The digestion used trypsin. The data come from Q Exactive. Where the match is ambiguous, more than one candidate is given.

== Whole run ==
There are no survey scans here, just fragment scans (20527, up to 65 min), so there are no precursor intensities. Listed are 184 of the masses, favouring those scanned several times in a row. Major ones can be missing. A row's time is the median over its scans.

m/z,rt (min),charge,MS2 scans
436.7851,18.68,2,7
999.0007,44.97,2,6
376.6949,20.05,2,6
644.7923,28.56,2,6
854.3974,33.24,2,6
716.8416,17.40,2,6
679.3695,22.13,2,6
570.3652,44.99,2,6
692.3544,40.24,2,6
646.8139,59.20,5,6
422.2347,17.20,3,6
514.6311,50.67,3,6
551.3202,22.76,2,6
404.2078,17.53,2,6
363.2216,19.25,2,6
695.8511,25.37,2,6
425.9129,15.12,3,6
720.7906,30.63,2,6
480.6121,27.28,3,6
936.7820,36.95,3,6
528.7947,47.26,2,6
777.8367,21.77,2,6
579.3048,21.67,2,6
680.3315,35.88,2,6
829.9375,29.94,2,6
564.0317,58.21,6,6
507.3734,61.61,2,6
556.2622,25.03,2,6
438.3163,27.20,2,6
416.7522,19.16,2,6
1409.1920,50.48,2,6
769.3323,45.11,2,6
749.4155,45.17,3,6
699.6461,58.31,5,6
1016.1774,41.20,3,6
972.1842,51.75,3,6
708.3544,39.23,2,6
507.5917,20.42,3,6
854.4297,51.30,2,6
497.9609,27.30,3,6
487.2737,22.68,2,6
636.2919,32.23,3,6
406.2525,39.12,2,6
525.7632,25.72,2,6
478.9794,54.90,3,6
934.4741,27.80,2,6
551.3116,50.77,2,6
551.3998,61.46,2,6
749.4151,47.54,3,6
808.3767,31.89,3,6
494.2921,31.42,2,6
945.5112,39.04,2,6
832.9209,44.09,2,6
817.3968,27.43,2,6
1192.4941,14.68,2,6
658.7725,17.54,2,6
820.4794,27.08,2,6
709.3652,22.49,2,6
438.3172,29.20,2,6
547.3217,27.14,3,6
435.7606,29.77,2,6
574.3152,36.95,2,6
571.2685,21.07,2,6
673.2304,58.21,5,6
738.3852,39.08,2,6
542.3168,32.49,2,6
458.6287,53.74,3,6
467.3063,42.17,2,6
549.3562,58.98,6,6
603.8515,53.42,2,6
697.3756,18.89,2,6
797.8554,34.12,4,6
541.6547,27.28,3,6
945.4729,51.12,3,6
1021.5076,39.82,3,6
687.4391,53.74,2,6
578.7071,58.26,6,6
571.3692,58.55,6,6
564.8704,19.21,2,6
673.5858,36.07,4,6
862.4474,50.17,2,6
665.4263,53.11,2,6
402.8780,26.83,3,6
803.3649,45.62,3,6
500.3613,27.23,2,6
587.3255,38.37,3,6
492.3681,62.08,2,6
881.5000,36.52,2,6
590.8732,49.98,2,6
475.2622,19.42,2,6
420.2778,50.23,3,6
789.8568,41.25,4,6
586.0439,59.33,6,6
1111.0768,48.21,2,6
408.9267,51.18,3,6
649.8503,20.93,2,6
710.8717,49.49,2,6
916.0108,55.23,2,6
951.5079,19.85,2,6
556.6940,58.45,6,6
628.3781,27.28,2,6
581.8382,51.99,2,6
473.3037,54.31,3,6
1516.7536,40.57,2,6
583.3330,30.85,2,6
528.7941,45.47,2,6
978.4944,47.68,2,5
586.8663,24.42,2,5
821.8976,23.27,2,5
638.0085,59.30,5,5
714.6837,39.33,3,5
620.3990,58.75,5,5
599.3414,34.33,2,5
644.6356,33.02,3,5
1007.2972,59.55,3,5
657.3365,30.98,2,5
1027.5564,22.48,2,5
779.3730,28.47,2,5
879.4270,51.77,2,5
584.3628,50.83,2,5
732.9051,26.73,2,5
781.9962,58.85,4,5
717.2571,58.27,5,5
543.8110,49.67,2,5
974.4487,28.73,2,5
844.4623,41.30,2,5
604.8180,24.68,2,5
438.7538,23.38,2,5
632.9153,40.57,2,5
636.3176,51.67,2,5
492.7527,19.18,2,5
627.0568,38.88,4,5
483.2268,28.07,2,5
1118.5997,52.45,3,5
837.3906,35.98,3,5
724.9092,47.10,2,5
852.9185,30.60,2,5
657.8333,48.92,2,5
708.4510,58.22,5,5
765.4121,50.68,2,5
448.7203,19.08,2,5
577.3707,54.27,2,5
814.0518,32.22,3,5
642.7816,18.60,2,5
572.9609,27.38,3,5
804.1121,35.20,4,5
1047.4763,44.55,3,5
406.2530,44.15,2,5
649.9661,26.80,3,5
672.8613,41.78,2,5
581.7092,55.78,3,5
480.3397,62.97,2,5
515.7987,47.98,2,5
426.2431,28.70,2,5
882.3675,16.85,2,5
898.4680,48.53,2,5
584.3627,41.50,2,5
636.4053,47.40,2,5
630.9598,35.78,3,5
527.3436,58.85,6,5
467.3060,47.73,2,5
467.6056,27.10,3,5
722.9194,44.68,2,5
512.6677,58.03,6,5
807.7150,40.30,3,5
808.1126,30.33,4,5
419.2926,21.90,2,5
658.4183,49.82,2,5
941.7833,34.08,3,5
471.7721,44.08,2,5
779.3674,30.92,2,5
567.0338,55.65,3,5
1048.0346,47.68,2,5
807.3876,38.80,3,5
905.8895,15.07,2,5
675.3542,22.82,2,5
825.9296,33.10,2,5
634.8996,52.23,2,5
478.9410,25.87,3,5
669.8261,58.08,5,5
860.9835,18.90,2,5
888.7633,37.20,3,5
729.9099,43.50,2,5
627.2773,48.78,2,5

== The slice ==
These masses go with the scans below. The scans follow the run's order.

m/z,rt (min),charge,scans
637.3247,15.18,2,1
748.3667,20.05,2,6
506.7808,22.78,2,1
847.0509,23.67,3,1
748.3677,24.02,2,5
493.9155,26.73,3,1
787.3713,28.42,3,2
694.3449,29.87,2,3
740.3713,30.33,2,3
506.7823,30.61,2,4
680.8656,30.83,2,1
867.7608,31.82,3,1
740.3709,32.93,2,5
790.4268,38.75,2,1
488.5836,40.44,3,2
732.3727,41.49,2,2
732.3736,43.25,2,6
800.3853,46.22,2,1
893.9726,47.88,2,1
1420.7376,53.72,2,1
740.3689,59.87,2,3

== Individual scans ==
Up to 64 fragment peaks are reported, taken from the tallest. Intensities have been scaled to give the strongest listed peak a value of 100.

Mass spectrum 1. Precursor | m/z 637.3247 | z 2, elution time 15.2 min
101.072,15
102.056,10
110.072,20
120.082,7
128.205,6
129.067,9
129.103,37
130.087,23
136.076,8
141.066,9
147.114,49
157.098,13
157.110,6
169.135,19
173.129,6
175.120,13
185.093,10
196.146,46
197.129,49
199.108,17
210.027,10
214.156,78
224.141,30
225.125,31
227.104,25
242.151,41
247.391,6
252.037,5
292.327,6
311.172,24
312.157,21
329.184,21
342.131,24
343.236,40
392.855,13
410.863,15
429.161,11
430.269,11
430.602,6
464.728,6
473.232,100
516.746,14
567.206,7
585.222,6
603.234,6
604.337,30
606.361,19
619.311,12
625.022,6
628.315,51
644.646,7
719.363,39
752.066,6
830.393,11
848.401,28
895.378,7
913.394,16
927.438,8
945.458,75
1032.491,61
Possible identities:
- QLSPEDSSSPVK (prob. 0.99)
Assignments: a1 at 101.072, imm E at 102.056, y1-H2O at 129.103, y1-NH3 at 130.087, y1 at 147.114, internal SP-CO at 157.098, internal PV-CO at 169.135, internal SP at 185.093, internal PV at 197.129, internal PE-CO at 199.108, a2 at 214.156, b2-H2O at 224.141, b2-NH3 at 225.125, internal PE at 227.104, b2 at 242.151, b3-H2O at 311.172, b3-NH3 at 312.157, b3 at 329.184, internal PED at 342.131, y3 at 343.236, internal SPED at 429.161, y4 at 430.269, y9++ at 473.232, y10++ at 516.746, internal PEDSSS at 603.234, y6 at 604.337, precursor-H2O++ at 628.315, y7 at 719.363, y8-H2O at 830.393, y8 at 848.401, b9-H2O at 913.394, y9-H2O at 927.438, y9 at 945.458, y10 at 1032.491

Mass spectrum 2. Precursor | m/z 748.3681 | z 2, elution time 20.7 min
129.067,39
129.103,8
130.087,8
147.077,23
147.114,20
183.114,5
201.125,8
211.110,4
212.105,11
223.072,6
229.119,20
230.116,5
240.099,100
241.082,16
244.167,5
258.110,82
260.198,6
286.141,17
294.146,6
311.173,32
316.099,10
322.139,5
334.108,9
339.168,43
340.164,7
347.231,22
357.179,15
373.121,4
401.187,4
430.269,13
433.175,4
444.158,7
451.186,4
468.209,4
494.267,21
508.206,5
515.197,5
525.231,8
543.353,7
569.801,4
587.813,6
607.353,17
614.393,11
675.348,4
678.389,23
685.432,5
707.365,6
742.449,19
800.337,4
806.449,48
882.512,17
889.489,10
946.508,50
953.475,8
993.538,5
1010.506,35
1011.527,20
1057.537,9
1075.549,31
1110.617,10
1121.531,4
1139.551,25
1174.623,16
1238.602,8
Possible identities:
- EQVEGM(+15.99)GAALM(+15.99)SIK (prob. 0.99)
Assignments: internal GA at 129.067, y1-H2O at 129.103, y1-NH3 at 130.087, y1 at 147.114, internal SI-H2O at 183.114, internal SI at 201.125, internal VE-H2O at 211.110, internal VE at 229.119, a2 at 230.116, b2-H2O at 240.099, b2-NH3 at 241.082, b2 at 258.110, y2 at 260.198, internal VEG at 286.141, internal EGM(+15.99)-H2O at 316.099, internal EGM(+15.99) at 334.108, b3-H2O at 339.168, y3 at 347.231, b3 at 357.179, y4-CH4SO at 430.269, internal VEGM(+15.99) at 433.175, b4-H2O at 468.209, y4 at 494.267, b5-H2O at 525.231, y5-CH4SO at 543.353, y5 at 607.353, y6-CH4SO at 614.393, y6 at 678.389, y7-CH4SO at 685.432, y8-CH4SO at 742.449, y8 at 806.449, y9-CH4SO at 889.489, y10-CH4SO at 946.508, y10 at 1010.506, y11-CH4SO at 1075.549, y11-H2O at 1121.531, y11 at 1139.551, y12-CH4SO at 1174.623

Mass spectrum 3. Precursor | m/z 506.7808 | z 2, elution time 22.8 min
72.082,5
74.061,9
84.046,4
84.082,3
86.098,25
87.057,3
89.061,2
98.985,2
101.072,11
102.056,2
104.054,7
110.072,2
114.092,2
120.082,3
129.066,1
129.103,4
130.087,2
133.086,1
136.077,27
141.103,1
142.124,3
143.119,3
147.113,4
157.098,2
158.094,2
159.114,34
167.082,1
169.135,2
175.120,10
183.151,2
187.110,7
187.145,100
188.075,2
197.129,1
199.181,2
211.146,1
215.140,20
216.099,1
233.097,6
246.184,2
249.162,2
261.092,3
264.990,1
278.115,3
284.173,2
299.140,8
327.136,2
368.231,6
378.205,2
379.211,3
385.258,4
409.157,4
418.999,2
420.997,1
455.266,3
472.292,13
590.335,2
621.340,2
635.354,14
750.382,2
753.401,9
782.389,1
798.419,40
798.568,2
Possible identities:
- TIYYSPIR (prob. 0.99)
Assignments: a1 at 74.061, imm L/I at 86.098, imm Y at 136.077, y1-NH3 at 158.094, y1 at 175.120, internal PI-CO at 183.151, a2 at 187.145, b2-H2O at 197.129, internal PI at 211.146, b2 at 215.140, internal YY-CO at 299.140, internal YY at 327.136, y3-NH3 at 368.231, b3 at 378.205, y3 at 385.258, y4-NH3 at 455.266, y4 at 472.292, y5 at 635.354, y6 at 798.419

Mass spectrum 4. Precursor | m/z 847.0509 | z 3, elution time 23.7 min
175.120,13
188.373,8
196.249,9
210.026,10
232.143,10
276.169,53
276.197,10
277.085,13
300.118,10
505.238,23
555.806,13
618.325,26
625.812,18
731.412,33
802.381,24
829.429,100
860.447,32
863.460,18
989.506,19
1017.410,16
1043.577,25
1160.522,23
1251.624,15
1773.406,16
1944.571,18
Possible identities:
- KREEGSDIEDEDM(+15.99)EELLNDTR (prob. 0.90)
Assignments: y1 at 175.120, y2 at 276.169, internal M(+15.99)E at 277.085, y4 at 505.238, y5 at 618.325, y6 at 731.412, b7 at 802.381, y7 at 860.447, y8 at 989.506

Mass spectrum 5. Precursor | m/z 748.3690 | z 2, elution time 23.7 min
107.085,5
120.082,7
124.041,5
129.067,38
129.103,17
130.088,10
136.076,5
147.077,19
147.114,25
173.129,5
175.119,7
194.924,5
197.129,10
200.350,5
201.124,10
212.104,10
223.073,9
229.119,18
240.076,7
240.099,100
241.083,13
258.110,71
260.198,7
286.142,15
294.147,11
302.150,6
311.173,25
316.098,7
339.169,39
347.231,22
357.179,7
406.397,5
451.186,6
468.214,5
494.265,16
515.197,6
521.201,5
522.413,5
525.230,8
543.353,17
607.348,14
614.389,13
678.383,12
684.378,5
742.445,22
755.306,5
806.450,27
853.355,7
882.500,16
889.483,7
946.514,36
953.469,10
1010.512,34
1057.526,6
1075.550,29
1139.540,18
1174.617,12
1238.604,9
The same precursor as scan 2, but 3 min later. The peaks in common include scan 2's y2, y3, y4, y5, y6, y8, y10 and y11.
Possible identities:
- EQVEGM(+15.99)GAALM(+15.99)SIK (prob. 0.99)
Assignments: internal GA at 129.067, y1-H2O at 129.103, y1-NH3 at 130.088, y1 at 147.114, internal SI-CO at 173.129, internal SI at 201.124, internal VE at 229.119, b2-H2O at 240.099, b2-NH3 at 241.083, b2 at 258.110, y2 at 260.198, internal VEG at 286.142, b3-H2O at 339.169, y3 at 347.231, b3 at 357.179, b4-H2O at 468.214, y4 at 494.265, b5-H2O at 525.230, y5-CH4SO at 543.353, y5 at 607.348, y6-CH4SO at 614.389, y6 at 678.383, y8-CH4SO at 742.445, y8 at 806.450, y9-CH4SO at 889.483, y9 at 953.469, y10 at 1010.512, y11-CH4SO at 1075.550, y11 at 1139.540, y12-CH4SO at 1174.617, y12 at 1238.604

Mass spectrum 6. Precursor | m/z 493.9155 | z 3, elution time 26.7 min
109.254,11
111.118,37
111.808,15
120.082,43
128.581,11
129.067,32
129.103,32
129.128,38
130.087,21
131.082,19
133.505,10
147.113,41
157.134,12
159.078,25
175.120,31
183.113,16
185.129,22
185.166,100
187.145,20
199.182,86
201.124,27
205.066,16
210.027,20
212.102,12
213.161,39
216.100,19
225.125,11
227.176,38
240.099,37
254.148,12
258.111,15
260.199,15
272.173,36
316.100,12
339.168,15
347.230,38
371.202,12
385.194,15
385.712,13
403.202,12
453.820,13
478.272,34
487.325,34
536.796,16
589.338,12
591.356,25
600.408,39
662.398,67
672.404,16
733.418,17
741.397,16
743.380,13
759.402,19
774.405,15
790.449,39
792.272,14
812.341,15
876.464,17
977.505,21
Compared with scan 2, this peptide measures about 16.00 Da lighter. Recurring here: that scan's b2, y1, y2 and y3. Moved by the same mass: that scan's y4 to 478.272, y5 to 591.356, y6 to 662.398, y8 to 790.449.
Possible identities:
- EQVEGM(+15.99)GAALMSIK (prob. 0.99)
Assignments: y1-H2O at 129.103, y1-NH3 at 130.087, y1 at 147.113, b2-H2O at 240.099, b2 at 258.111, y2 at 260.199, b3-H2O at 339.168, y3 at 347.230, internal ALMS at 403.202, y4 at 478.272, y5 at 591.356, y6 at 662.398, y7 at 733.418, y8 at 790.449

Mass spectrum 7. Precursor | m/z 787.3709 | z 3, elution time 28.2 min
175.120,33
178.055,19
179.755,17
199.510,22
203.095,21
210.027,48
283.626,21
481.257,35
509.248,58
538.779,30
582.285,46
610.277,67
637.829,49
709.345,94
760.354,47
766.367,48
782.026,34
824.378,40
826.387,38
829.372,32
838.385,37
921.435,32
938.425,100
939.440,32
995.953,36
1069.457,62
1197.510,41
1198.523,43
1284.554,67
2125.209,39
Possible identities:
- SGLNHIM(+15.99)IGHSQMNDVC(+57.02)FQR (prob. 0.90)
Assignments: y1 at 175.120, b5 at 509.248, b10++ at 538.779, b11++ at 582.285, y4 at 610.277, y5 at 709.345, b14-NH3++ at 760.354, y6 at 824.378, y7 at 938.425, y8 at 1069.457, y9 at 1197.510, y9 13C at 1198.523, y10 at 1284.554

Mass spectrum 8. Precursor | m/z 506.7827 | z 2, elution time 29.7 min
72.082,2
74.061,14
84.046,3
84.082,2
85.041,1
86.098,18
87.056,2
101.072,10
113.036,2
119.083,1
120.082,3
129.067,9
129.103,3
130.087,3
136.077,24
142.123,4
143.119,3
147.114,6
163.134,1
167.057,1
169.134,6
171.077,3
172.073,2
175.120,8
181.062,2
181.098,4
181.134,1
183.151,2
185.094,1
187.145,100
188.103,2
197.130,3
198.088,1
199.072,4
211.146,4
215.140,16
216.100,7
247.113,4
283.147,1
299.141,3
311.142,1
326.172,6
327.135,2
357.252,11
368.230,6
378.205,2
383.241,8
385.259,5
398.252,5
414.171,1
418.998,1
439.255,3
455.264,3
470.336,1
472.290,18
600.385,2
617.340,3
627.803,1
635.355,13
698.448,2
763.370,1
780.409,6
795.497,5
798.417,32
Same precursor as scan 3, but 7 min later. Recurring here: that scan's b2, b3, y1, y3, y4, y5 and y6.
Possible identities:
- TIYYSPIR (prob. 0.99)
Assignments: a1 at 74.061, imm L/I at 86.098, imm Y at 136.077, y1 at 175.120, internal PI-CO at 183.151, internal SP at 185.094, a2 at 187.145, b2-H2O at 197.130, internal PI at 211.146, b2 at 215.140, internal YY-CO at 299.141, internal YY at 327.135, y3-NH3 at 368.230, b3 at 378.205, y3 at 385.259, internal YYS at 414.171, y4-NH3 at 455.264, y4 at 472.290, y5-H2O at 617.340, y5 at 635.355, y6-H2O at 780.409, y6 at 798.417
Likely also present: TNPVEIPIK, 2+, precursor 505.80. Ions: y1 at 147.114, b2 at 216.100, y3 at 357.252, y4 at 470.336, y6 at 698.448, y7 at 795.497

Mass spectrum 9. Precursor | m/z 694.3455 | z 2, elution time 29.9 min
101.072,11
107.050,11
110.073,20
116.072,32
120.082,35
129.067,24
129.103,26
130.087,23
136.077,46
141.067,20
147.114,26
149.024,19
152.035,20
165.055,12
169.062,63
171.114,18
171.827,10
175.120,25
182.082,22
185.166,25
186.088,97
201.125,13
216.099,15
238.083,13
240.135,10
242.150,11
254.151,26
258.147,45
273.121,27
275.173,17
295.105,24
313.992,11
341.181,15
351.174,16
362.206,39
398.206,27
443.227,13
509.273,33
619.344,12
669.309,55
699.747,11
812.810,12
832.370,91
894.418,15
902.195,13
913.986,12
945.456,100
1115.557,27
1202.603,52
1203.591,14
Possible identities:
- GQSGIIYC(+57.02)FSQK (prob. 0.99)
Assignments: imm Q at 101.072, imm F at 120.082, y1-H2O at 129.103, y1-NH3 at 130.087, imm Y at 136.077, y1 at 147.114, b2-NH3 at 169.062, internal GI at 171.114, b2 at 186.088, internal QS at 216.099, y2-NH3 at 258.147, b3 at 273.121, y2 at 275.173, y3 at 362.206, b5 at 443.227, y4 at 509.273, y5 at 669.309, y6 at 832.370, y7 at 945.456, y9 at 1115.557, y10 at 1202.603

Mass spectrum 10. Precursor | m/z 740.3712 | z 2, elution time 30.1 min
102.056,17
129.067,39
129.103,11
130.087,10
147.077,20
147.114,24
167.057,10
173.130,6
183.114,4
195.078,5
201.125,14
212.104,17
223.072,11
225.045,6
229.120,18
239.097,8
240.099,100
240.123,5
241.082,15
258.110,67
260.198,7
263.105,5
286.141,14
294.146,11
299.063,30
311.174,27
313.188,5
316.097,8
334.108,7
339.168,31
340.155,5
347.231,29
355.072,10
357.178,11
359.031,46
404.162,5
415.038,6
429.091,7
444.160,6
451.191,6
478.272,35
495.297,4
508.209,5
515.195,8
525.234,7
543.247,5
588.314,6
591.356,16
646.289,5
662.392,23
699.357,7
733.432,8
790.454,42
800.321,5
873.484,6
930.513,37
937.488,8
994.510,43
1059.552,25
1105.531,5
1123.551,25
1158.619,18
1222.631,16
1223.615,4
Same neutral mass as scan 6, in a different charge state, but 3 min later. The peaks in common include that scan's y1, y2, y3, y4, y5, y6, y7 and y8.
Possible identities:
- EQVEGM(+15.99)GAALMSIK (prob. 0.99)
Assignments: a1 at 102.056, internal GA at 129.067, y1-H2O at 129.103, y1-NH3 at 130.087, y1 at 147.114, internal SI-CO at 173.130, internal SI-H2O at 183.114, internal SI at 201.125, internal VE at 229.120, b2-H2O at 240.099, b2-NH3 at 241.082, b2 at 258.110, y2 at 260.198, internal VEG at 286.141, internal GAAL at 313.188, internal EGM(+15.99)-H2O at 316.097, internal EGM(+15.99) at 334.108, b3-H2O at 339.168, b3-NH3 at 340.155, y3 at 347.231, b3 at 357.178, y4 at 478.272, b5-H2O at 525.234, b5 at 543.247, y5 at 591.356, y6 at 662.392, y7 at 733.432, y8 at 790.454, b8-H2O at 800.321, y10-CH4SO at 930.513, y9 at 937.488, y10 at 994.510, y11-CH4SO at 1059.552, y11 at 1123.551, y12-CH4SO at 1158.619, y12 at 1222.631

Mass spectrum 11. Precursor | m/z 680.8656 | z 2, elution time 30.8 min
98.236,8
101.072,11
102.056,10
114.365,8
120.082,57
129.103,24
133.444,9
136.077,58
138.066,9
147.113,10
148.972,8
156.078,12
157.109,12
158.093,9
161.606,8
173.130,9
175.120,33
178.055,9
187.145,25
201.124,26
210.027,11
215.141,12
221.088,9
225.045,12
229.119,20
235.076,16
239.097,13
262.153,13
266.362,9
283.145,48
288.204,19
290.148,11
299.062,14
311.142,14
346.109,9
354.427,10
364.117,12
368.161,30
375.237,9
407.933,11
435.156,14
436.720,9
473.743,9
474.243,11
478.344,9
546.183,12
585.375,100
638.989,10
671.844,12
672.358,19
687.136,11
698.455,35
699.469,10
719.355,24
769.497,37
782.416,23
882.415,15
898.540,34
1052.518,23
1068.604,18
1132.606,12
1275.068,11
Possible identities:
- VESM(+15.99)EALPILSR (prob. 0.99)
Assignments: imm E at 102.056, y1-H2O at 157.109, y1-NH3 at 158.093, y1 at 175.120, a2 at 201.124, b2 at 229.119, y2 at 262.153, internal ESM(+15.99)-H2O at 346.109, internal ESM(+15.99) at 364.117, y3 at 375.237, internal SM(+15.99)EA at 435.156, y5 at 585.375, y6 at 698.455, y7 at 769.497, y8 at 898.540, y10-CH4SO at 1068.604, y10 at 1132.606
Likely also present: FYGLYC(+57.02)VQAGGK, 2+, precursor 681.84. Ions: y1 at 147.113, b2 at 311.142, b3 at 368.161, y7 at 719.355, y8 at 882.415, y10 at 1052.518

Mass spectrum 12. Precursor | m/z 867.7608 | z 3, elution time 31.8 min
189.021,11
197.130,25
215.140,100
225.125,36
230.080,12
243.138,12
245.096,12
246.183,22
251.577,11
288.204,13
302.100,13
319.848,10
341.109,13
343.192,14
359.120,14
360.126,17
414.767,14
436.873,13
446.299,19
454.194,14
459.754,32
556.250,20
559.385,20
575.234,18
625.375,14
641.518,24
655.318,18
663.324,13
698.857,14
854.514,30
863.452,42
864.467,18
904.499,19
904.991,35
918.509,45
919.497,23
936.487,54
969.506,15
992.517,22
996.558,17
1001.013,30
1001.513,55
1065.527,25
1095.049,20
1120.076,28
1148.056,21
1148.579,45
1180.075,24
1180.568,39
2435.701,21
Possible identities:
- EIGDGEEGSGQRPEEIPM(+15.99)DLTVVK (prob. 0.90)
Assignments: a2 at 215.140, b2-H2O at 225.125, internal GDG at 230.080, b2 at 243.138, y2 at 246.183, internal DGE at 302.100, internal GDGE at 359.120, internal PM(+15.99)D at 360.126, y4 at 446.299, b5-H2O at 454.194, y8++ at 459.754, y5 at 559.385, y15++ at 864.467, y8 at 918.509, y17++ at 936.487, y18++ at 1001.013, y18++ 13C at 1001.513, y19++ at 1065.527, y22++ at 1180.075, y22++ 13C at 1180.568

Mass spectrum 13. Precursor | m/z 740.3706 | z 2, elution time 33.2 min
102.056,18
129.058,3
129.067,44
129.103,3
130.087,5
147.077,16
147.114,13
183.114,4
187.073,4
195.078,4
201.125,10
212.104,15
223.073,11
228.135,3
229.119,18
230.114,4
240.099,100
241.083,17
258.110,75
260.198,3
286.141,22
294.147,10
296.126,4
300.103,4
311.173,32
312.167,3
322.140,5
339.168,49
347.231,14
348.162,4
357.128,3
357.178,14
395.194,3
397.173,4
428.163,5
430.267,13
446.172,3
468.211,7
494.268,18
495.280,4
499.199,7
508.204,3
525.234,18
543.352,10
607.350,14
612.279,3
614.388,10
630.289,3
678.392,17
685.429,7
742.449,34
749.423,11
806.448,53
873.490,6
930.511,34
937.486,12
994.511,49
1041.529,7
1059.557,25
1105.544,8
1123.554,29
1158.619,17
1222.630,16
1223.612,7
The same precursor as scan 10, but 3 min later. A modification may sit on another residue here, which would move the fragments between the two sites. Shared peaks include scan 10's b3, y1, y2, y3, y9, y10, y11 and y12.
Possible identities:
- EQVEGMGAALM(+15.99)SIK (prob. 0.99)
Assignments: a1 at 102.056, internal GA at 129.067, y1-H2O at 129.103, y1-NH3 at 130.087, y1 at 147.114, internal SI-H2O at 183.114, internal EG at 187.073, internal SI at 201.125, internal QV at 228.135, internal VE at 229.119, a2 at 230.114, b2-H2O at 240.099, b2-NH3 at 241.083, b2 at 258.110, y2 at 260.198, internal VEG at 286.141, b3-H2O at 339.168, y3 at 347.231, internal LM(+15.99)S at 348.162, b3 at 357.178, y4-CH4SO at 430.267, b4-H2O at 468.211, y4 at 494.268, b5-H2O at 525.234, y5-CH4SO at 543.352, y5 at 607.350, y6-CH4SO at 614.388, y6 at 678.392, y7-CH4SO at 685.429, y8-CH4SO at 742.449, y7 at 749.423, y8 at 806.448, y9-CH4SO at 873.490, y10-CH4SO at 930.511, y9 at 937.486, y10 at 994.511, y11-CH4SO at 1059.557, y11-H2O at 1105.544, y11 at 1123.554, y12-CH4SO at 1158.619, y12 at 1222.630

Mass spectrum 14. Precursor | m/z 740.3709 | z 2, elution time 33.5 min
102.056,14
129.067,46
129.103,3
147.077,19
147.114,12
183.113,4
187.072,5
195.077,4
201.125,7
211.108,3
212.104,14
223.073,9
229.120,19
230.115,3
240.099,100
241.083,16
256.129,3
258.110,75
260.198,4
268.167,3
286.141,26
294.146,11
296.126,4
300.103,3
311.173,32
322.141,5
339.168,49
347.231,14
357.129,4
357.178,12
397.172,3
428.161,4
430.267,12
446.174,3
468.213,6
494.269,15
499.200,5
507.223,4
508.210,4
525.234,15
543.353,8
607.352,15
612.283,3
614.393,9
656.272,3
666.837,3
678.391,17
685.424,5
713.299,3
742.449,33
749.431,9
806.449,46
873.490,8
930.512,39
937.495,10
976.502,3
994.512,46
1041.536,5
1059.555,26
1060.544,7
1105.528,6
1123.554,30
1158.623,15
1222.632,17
The same precursor as scan 10, but 3 min later. A modification may sit on another residue here, which would move the fragments between the two sites. The peaks in common include scan 10's b3, y1, y2, y3, y9, y10, y11 and y12.
Possible identities:
- EQVEGMGAALM(+15.99)SIK (prob. 0.99)
Assignments: a1 at 102.056, internal GA at 129.067, y1-H2O at 129.103, y1 at 147.114, internal SI-H2O at 183.113, internal EG at 187.072, internal SI at 201.125, internal VE-H2O at 211.108, internal VE at 229.120, a2 at 230.115, b2-H2O at 240.099, b2-NH3 at 241.083, b2 at 258.110, y2 at 260.198, internal VEG at 286.141, b3-H2O at 339.168, y3 at 347.231, b3 at 357.178, y4-CH4SO at 430.267, b4-H2O at 468.213, y4 at 494.269, b5-H2O at 525.234, y5-CH4SO at 543.353, y5 at 607.352, y6-CH4SO at 614.393, b6-H2O at 656.272, y13-H2O++ at 666.837, y6 at 678.391, y7-CH4SO at 685.424, b7-H2O at 713.299, y8-CH4SO at 742.449, y7 at 749.431, y8 at 806.449, y9-CH4SO at 873.490, y10-CH4SO at 930.512, y9 at 937.495, y10-H2O at 976.502, y10 at 994.512, y11-CH4SO at 1059.555, y11 at 1123.554, y12-CH4SO at 1158.623, y12 at 1222.632

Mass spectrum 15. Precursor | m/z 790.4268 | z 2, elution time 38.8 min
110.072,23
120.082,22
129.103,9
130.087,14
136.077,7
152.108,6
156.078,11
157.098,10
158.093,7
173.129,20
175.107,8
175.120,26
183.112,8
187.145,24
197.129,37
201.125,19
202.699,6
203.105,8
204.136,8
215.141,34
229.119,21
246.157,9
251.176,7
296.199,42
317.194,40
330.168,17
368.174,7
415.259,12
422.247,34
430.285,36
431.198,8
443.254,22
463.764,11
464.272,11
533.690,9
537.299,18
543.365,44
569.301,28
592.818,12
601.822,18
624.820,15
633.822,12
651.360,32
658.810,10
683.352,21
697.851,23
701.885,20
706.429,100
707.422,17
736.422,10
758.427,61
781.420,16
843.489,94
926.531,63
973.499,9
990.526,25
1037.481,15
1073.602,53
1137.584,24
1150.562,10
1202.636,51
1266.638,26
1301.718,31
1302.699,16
Possible identities:
- LTVEFM(+15.99)HYIIAAR (prob. 0.99)
Assignments: imm H at 110.072, imm F at 120.082, imm Y at 136.077, y1-NH3 at 158.093, internal TV-CO at 173.129, y1 at 175.120, internal TV-H2O at 183.112, a2 at 187.145, b2-H2O at 197.129, internal TV at 201.125, b2 at 215.141, internal VE at 229.119, y2 at 246.157, b3-H2O at 296.199, y3 at 317.194, internal TVE at 330.168, a4 at 415.259, y7++ at 422.247, y4 at 430.285, b4 at 443.254, y9-CH4SO++ at 537.299, y5 at 543.365, y9++ at 569.301, y10-CH4SO++ at 601.822, y10-H2O++ at 624.820, y10++ at 633.822, y11-CH4SO++ at 651.360, y11++ at 683.352, y6 at 706.429, precursor-CH4SO++ at 758.427, precursor-H2O++ at 781.420, y7 at 843.489, y8-CH4SO at 926.531, y8-NH3 at 973.499, y8 at 990.526, b8 at 1037.481, y9-CH4SO at 1073.602, y9 at 1137.584, b9 at 1150.562, y10-CH4SO at 1202.636, y10 at 1266.638

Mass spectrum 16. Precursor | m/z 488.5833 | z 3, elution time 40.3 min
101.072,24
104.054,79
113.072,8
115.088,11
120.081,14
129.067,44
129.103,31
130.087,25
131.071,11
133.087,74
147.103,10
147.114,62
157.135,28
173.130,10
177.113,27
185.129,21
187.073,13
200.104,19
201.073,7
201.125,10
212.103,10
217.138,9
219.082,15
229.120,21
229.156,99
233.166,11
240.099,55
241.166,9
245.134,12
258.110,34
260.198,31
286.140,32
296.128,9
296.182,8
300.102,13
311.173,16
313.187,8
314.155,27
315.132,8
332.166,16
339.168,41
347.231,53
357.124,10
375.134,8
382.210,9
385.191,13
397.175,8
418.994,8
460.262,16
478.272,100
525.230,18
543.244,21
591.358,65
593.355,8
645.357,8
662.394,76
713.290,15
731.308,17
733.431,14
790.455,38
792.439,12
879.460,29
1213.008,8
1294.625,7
Compared with scan 6, the neutral mass is about 16.00 Da lighter. The peaks in common include scan 6's y1, y2, y3, y4, y5, y6, y7 and y8.
Possible identities:
- EQVEGMGAALMSIK (prob. 0.99)
Assignments: imm Q at 101.072, imm M at 104.054, internal GA at 129.067, y1-H2O at 129.103, y1-NH3 at 130.087, y1 at 147.114, internal AL-CO at 157.135, internal SI-CO at 173.130, internal AL at 185.129, internal EG at 187.073, internal GAA at 200.104, internal MS-H2O at 201.073, internal SI at 201.125, internal LM-CO at 217.138, internal MS at 219.082, internal VE at 229.120, b2-H2O at 240.099, internal LM at 245.134, b2 at 258.110, y2 at 260.198, internal VEG at 286.140, y5++ at 296.182, internal GAAL at 313.187, internal LMS-H2O at 314.155, internal LMS at 332.166, b3-H2O at 339.168, y3 at 347.231, internal EGMG at 375.134, y4-H2O at 460.262, y4 at 478.272, b5-H2O at 525.230, b5 at 543.244, y5 at 591.358, y6 at 662.394, b7-H2O at 713.290, b7 at 731.308, y7 at 733.431, y8 at 790.455

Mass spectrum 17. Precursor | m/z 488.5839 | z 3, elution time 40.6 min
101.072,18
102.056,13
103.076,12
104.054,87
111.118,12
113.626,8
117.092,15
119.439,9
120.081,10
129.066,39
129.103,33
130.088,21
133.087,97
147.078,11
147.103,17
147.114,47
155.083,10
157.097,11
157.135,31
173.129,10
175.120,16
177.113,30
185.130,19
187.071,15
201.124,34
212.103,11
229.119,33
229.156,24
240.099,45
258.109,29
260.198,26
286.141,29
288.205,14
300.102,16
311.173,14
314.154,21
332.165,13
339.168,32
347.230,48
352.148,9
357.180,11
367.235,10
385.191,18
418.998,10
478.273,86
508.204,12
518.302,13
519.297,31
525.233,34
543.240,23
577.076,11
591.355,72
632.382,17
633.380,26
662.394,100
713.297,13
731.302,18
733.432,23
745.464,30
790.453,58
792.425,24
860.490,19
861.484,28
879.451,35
The same precursor as scan 16 and at about the same time. Shared peaks include that scan's y1, y2, y3, y4, y5, y6, y7 and y8.
Possible identities:
- EQVEGMGAALMSIK (prob. 0.99)
Assignments: imm Q at 101.072, a1 at 102.056, imm M at 104.054, internal GA at 129.066, y1-H2O at 129.103, y1-NH3 at 130.088, y1 at 147.114, internal AL-CO at 157.135, internal SI-CO at 173.129, internal AL at 185.130, internal EG at 187.071, internal SI at 201.124, internal VE at 229.119, b2-H2O at 240.099, b2 at 258.109, y2 at 260.198, internal VEG at 286.141, internal LMS-H2O at 314.154, internal LMS at 332.165, b3-H2O at 339.168, y3 at 347.230, b3 at 357.180, y4 at 478.273, b5-H2O at 525.233, b5 at 543.240, y5 at 591.355, y6 at 662.394, b7-H2O at 713.297, b7 at 731.302, y7 at 733.432, y8 at 790.453

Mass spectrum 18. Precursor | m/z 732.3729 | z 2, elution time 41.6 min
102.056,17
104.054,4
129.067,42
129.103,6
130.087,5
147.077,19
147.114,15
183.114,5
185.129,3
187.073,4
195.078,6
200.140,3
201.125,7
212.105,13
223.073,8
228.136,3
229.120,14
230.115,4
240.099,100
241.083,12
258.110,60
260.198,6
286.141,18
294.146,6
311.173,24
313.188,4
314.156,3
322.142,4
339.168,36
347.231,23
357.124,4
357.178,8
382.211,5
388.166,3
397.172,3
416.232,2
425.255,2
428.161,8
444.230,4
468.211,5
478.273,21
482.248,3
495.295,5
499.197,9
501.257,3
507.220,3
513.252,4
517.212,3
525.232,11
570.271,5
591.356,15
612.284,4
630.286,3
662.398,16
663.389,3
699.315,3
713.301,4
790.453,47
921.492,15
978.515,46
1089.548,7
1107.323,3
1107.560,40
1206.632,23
Same neutral mass as scan 17, at another charge. Shared peaks include scan 17's b3, y1, y2, y3, y4, y5, y6 and y8.
Possible identities:
- EQVEGMGAALMSIK (prob. 0.99)
Assignments: a1 at 102.056, imm M at 104.054, internal GA at 129.067, y1-H2O at 129.103, y1-NH3 at 130.087, y1 at 147.114, internal SI-H2O at 183.114, internal AL at 185.129, internal EG at 187.073, internal QV-CO at 200.140, internal SI at 201.125, internal QV at 228.136, internal VE at 229.120, a2 at 230.115, b2-H2O at 240.099, b2-NH3 at 241.083, b2 at 258.110, y2 at 260.198, internal VEG at 286.141, internal GAAL at 313.188, b3-H2O at 339.168, y3 at 347.231, b3 at 357.178, b4-H2O at 468.211, y4 at 478.273, b5-H2O at 525.232, y5 at 591.356, y6 at 662.398, b7-H2O at 713.301, y8 at 790.453, y9 at 921.492, y10 at 978.515, y11-H2O at 1089.548, y11 at 1107.560, y12 at 1206.632

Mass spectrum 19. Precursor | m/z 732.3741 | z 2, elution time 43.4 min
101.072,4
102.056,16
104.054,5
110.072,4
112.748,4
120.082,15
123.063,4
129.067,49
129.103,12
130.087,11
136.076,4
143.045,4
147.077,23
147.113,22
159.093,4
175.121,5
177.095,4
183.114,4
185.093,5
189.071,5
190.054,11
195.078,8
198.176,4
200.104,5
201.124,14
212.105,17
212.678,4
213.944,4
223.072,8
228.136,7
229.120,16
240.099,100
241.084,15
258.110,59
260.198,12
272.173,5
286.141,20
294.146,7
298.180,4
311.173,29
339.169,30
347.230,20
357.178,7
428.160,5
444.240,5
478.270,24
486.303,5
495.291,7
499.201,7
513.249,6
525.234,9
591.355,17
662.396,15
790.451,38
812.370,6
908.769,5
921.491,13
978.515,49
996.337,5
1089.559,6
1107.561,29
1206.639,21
Same precursor as scan 18, but 2 min later. Recurring here: that scan's y3, y4, y5, y6, y8, y9, y10 and y11.
Possible identities:
- EQVEGMGAALMSIK (prob. 0.99)
Assignments: imm Q at 101.072, a1 at 102.056, imm M at 104.054, internal GA at 129.067, y1-H2O at 129.103, y1-NH3 at 130.087, y1 at 147.113, internal SI-H2O at 183.114, internal GM at 189.071, internal GAA at 200.104, internal SI at 201.124, internal QV at 228.136, internal VE at 229.120, b2-H2O at 240.099, b2-NH3 at 241.084, b2 at 258.110, y2 at 260.198, internal VEG at 286.141, b3-H2O at 339.169, y3 at 347.230, b3 at 357.178, y4 at 478.270, b5-H2O at 525.234, y5 at 591.355, y6 at 662.396, y8 at 790.451, y9 at 921.491, y10 at 978.515, y11 at 1107.561

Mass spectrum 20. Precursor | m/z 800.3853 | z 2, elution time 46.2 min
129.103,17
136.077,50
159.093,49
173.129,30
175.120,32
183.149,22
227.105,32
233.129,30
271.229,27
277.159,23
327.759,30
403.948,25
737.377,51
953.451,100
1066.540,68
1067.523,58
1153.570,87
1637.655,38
Possible identities:
- YGPESLSEFTQWR (prob. 0.90)
Assignments: imm Y at 136.077, imm W at 159.093, y1 at 175.120, internal PE at 227.105, y5 at 737.377, y7 at 953.451, y8 at 1066.540, y9 at 1153.570

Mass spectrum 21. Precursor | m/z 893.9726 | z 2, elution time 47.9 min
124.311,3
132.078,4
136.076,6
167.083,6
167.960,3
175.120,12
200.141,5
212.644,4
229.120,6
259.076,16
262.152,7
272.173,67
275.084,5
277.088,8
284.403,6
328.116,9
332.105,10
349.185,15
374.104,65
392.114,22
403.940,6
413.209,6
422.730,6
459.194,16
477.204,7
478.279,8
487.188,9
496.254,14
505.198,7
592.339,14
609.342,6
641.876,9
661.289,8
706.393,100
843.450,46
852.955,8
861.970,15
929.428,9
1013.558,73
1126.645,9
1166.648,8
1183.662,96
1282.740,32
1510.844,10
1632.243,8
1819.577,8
Possible identities:
- EM(+15.99)DLVGLGLHPLFSSR (prob. 0.99)
Assignments: y1 at 175.120, internal DL at 229.120, b2-H2O at 259.076, y2 at 262.152, b2 at 277.088, b3-CH4SO at 328.116, y3 at 349.185, b3-H2O at 374.104, b3 at 392.114, a4 at 477.204, b4-H2O at 487.188, y4 at 496.254, b4 at 505.198, y11++ at 592.339, y5 at 609.342, y12++ at 641.876, b6 at 661.289, y6 at 706.393, y7 at 843.450, precursor-CH4SO++ at 861.970, y9 at 1013.558, y10 at 1126.645, y11-NH3 at 1166.648, y11 at 1183.662, y12 at 1282.740, y14 at 1510.844

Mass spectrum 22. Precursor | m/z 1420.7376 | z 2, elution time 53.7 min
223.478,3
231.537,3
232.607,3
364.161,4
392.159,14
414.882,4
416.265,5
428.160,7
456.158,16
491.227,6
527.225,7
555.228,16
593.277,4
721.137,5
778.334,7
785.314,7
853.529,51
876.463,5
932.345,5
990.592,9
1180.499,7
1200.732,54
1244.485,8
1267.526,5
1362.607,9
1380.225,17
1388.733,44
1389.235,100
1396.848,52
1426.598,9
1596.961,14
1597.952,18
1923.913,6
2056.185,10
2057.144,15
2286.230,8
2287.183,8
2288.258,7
Possible identities:
- (+42.01)-M(+15.99)EHVTEGSWESLPVPLHPQVLGALR (prob. 0.90)
Assignments: b3-CH4SO at 392.159, y4 at 416.265, a3 at 428.160, b3 at 456.158, b4-CH4SO at 491.227, b4 at 555.228, b7-CH4SO at 778.334, b6 at 785.314, y8 at 853.529, y9 at 990.592, b10-CH4SO at 1180.499, y11 at 1200.732, b10 at 1244.485, b11-CH4SO at 1267.526, precursor-CH4SO++ at 1388.733, precursor-CH4SO++ 13C at 1389.235, y13 at 1396.848, b12-H2O at 1426.598, y15 at 1596.961, y15 13C at 1597.952, y21 at 2286.230

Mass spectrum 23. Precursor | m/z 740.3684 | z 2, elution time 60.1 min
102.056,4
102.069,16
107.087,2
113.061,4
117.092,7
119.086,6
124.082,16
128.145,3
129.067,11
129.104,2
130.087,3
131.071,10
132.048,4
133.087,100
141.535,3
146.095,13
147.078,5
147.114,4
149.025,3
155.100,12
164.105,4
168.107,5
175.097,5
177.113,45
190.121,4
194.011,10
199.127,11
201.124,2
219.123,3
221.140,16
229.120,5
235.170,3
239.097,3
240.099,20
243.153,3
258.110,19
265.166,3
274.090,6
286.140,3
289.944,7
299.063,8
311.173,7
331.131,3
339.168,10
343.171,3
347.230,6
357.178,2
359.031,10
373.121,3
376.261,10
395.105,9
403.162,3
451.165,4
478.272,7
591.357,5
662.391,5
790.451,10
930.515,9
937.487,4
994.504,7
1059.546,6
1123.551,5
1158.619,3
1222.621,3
Same neutral mass as scan 6, in a different charge state, but 33 min later. Shared peaks include scan 6's b2, y1, y3, y4, y5, y6 and y8.
Possible identities:
- EQVEGM(+15.99)GAALMSIK (prob. 0.99)
Assignments: a1 at 102.056, y1-H2O at 129.104, y1-NH3 at 130.087, y1 at 147.114, b2-H2O at 240.099, b2 at 258.110, internal VEG at 286.140, b3-H2O at 339.168, y3 at 347.230, b3 at 357.178, y4 at 478.272, y5 at 591.357, y6 at 662.391, y8 at 790.451, y10-CH4SO at 930.515, y9 at 937.487, y10 at 994.504, y11 at 1123.551, y12-CH4SO at 1158.619, y12 at 1222.621

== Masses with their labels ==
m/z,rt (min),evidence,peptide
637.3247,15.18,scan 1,QLSPEDSSSPVK
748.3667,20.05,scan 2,EQVEGM(+15.99)GAALM(+15.99)SIK
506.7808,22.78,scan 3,TIYYSPIR
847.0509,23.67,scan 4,KREEGSDIEDEDM(+15.99)EELLNDTR
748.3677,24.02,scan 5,EQVEGM(+15.99)GAALM(+15.99)SIK
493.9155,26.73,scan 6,EQVEGM(+15.99)GAALMSIK
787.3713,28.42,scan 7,SGLNHIM(+15.99)IGHSQMNDVC(+57.02)FQR
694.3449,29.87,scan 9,GQSGIIYC(+57.02)FSQK
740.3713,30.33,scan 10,EQVEGM(+15.99)GAALMSIK
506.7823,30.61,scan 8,TIYYSPIR
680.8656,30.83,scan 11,VESM(+15.99)EALPILSR
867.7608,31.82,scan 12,EIGDGEEGSGQRPEEIPM(+15.99)DLTVVK
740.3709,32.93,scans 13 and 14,EQVEGMGAALM(+15.99)SIK
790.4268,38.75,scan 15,LTVEFM(+15.99)HYIIAAR
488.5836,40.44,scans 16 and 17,EQVEGMGAALMSIK
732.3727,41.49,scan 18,EQVEGMGAALMSIK
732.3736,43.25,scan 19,EQVEGMGAALMSIK
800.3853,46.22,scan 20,YGPESLSEFTQWR
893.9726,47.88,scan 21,EM(+15.99)DLVGLGLHPLFSSR
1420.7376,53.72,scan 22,(+42.01)-M(+15.99)EHVTEGSWESLPVPLHPQVLGALR
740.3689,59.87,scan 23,EQVEGM(+15.99)GAALMSIK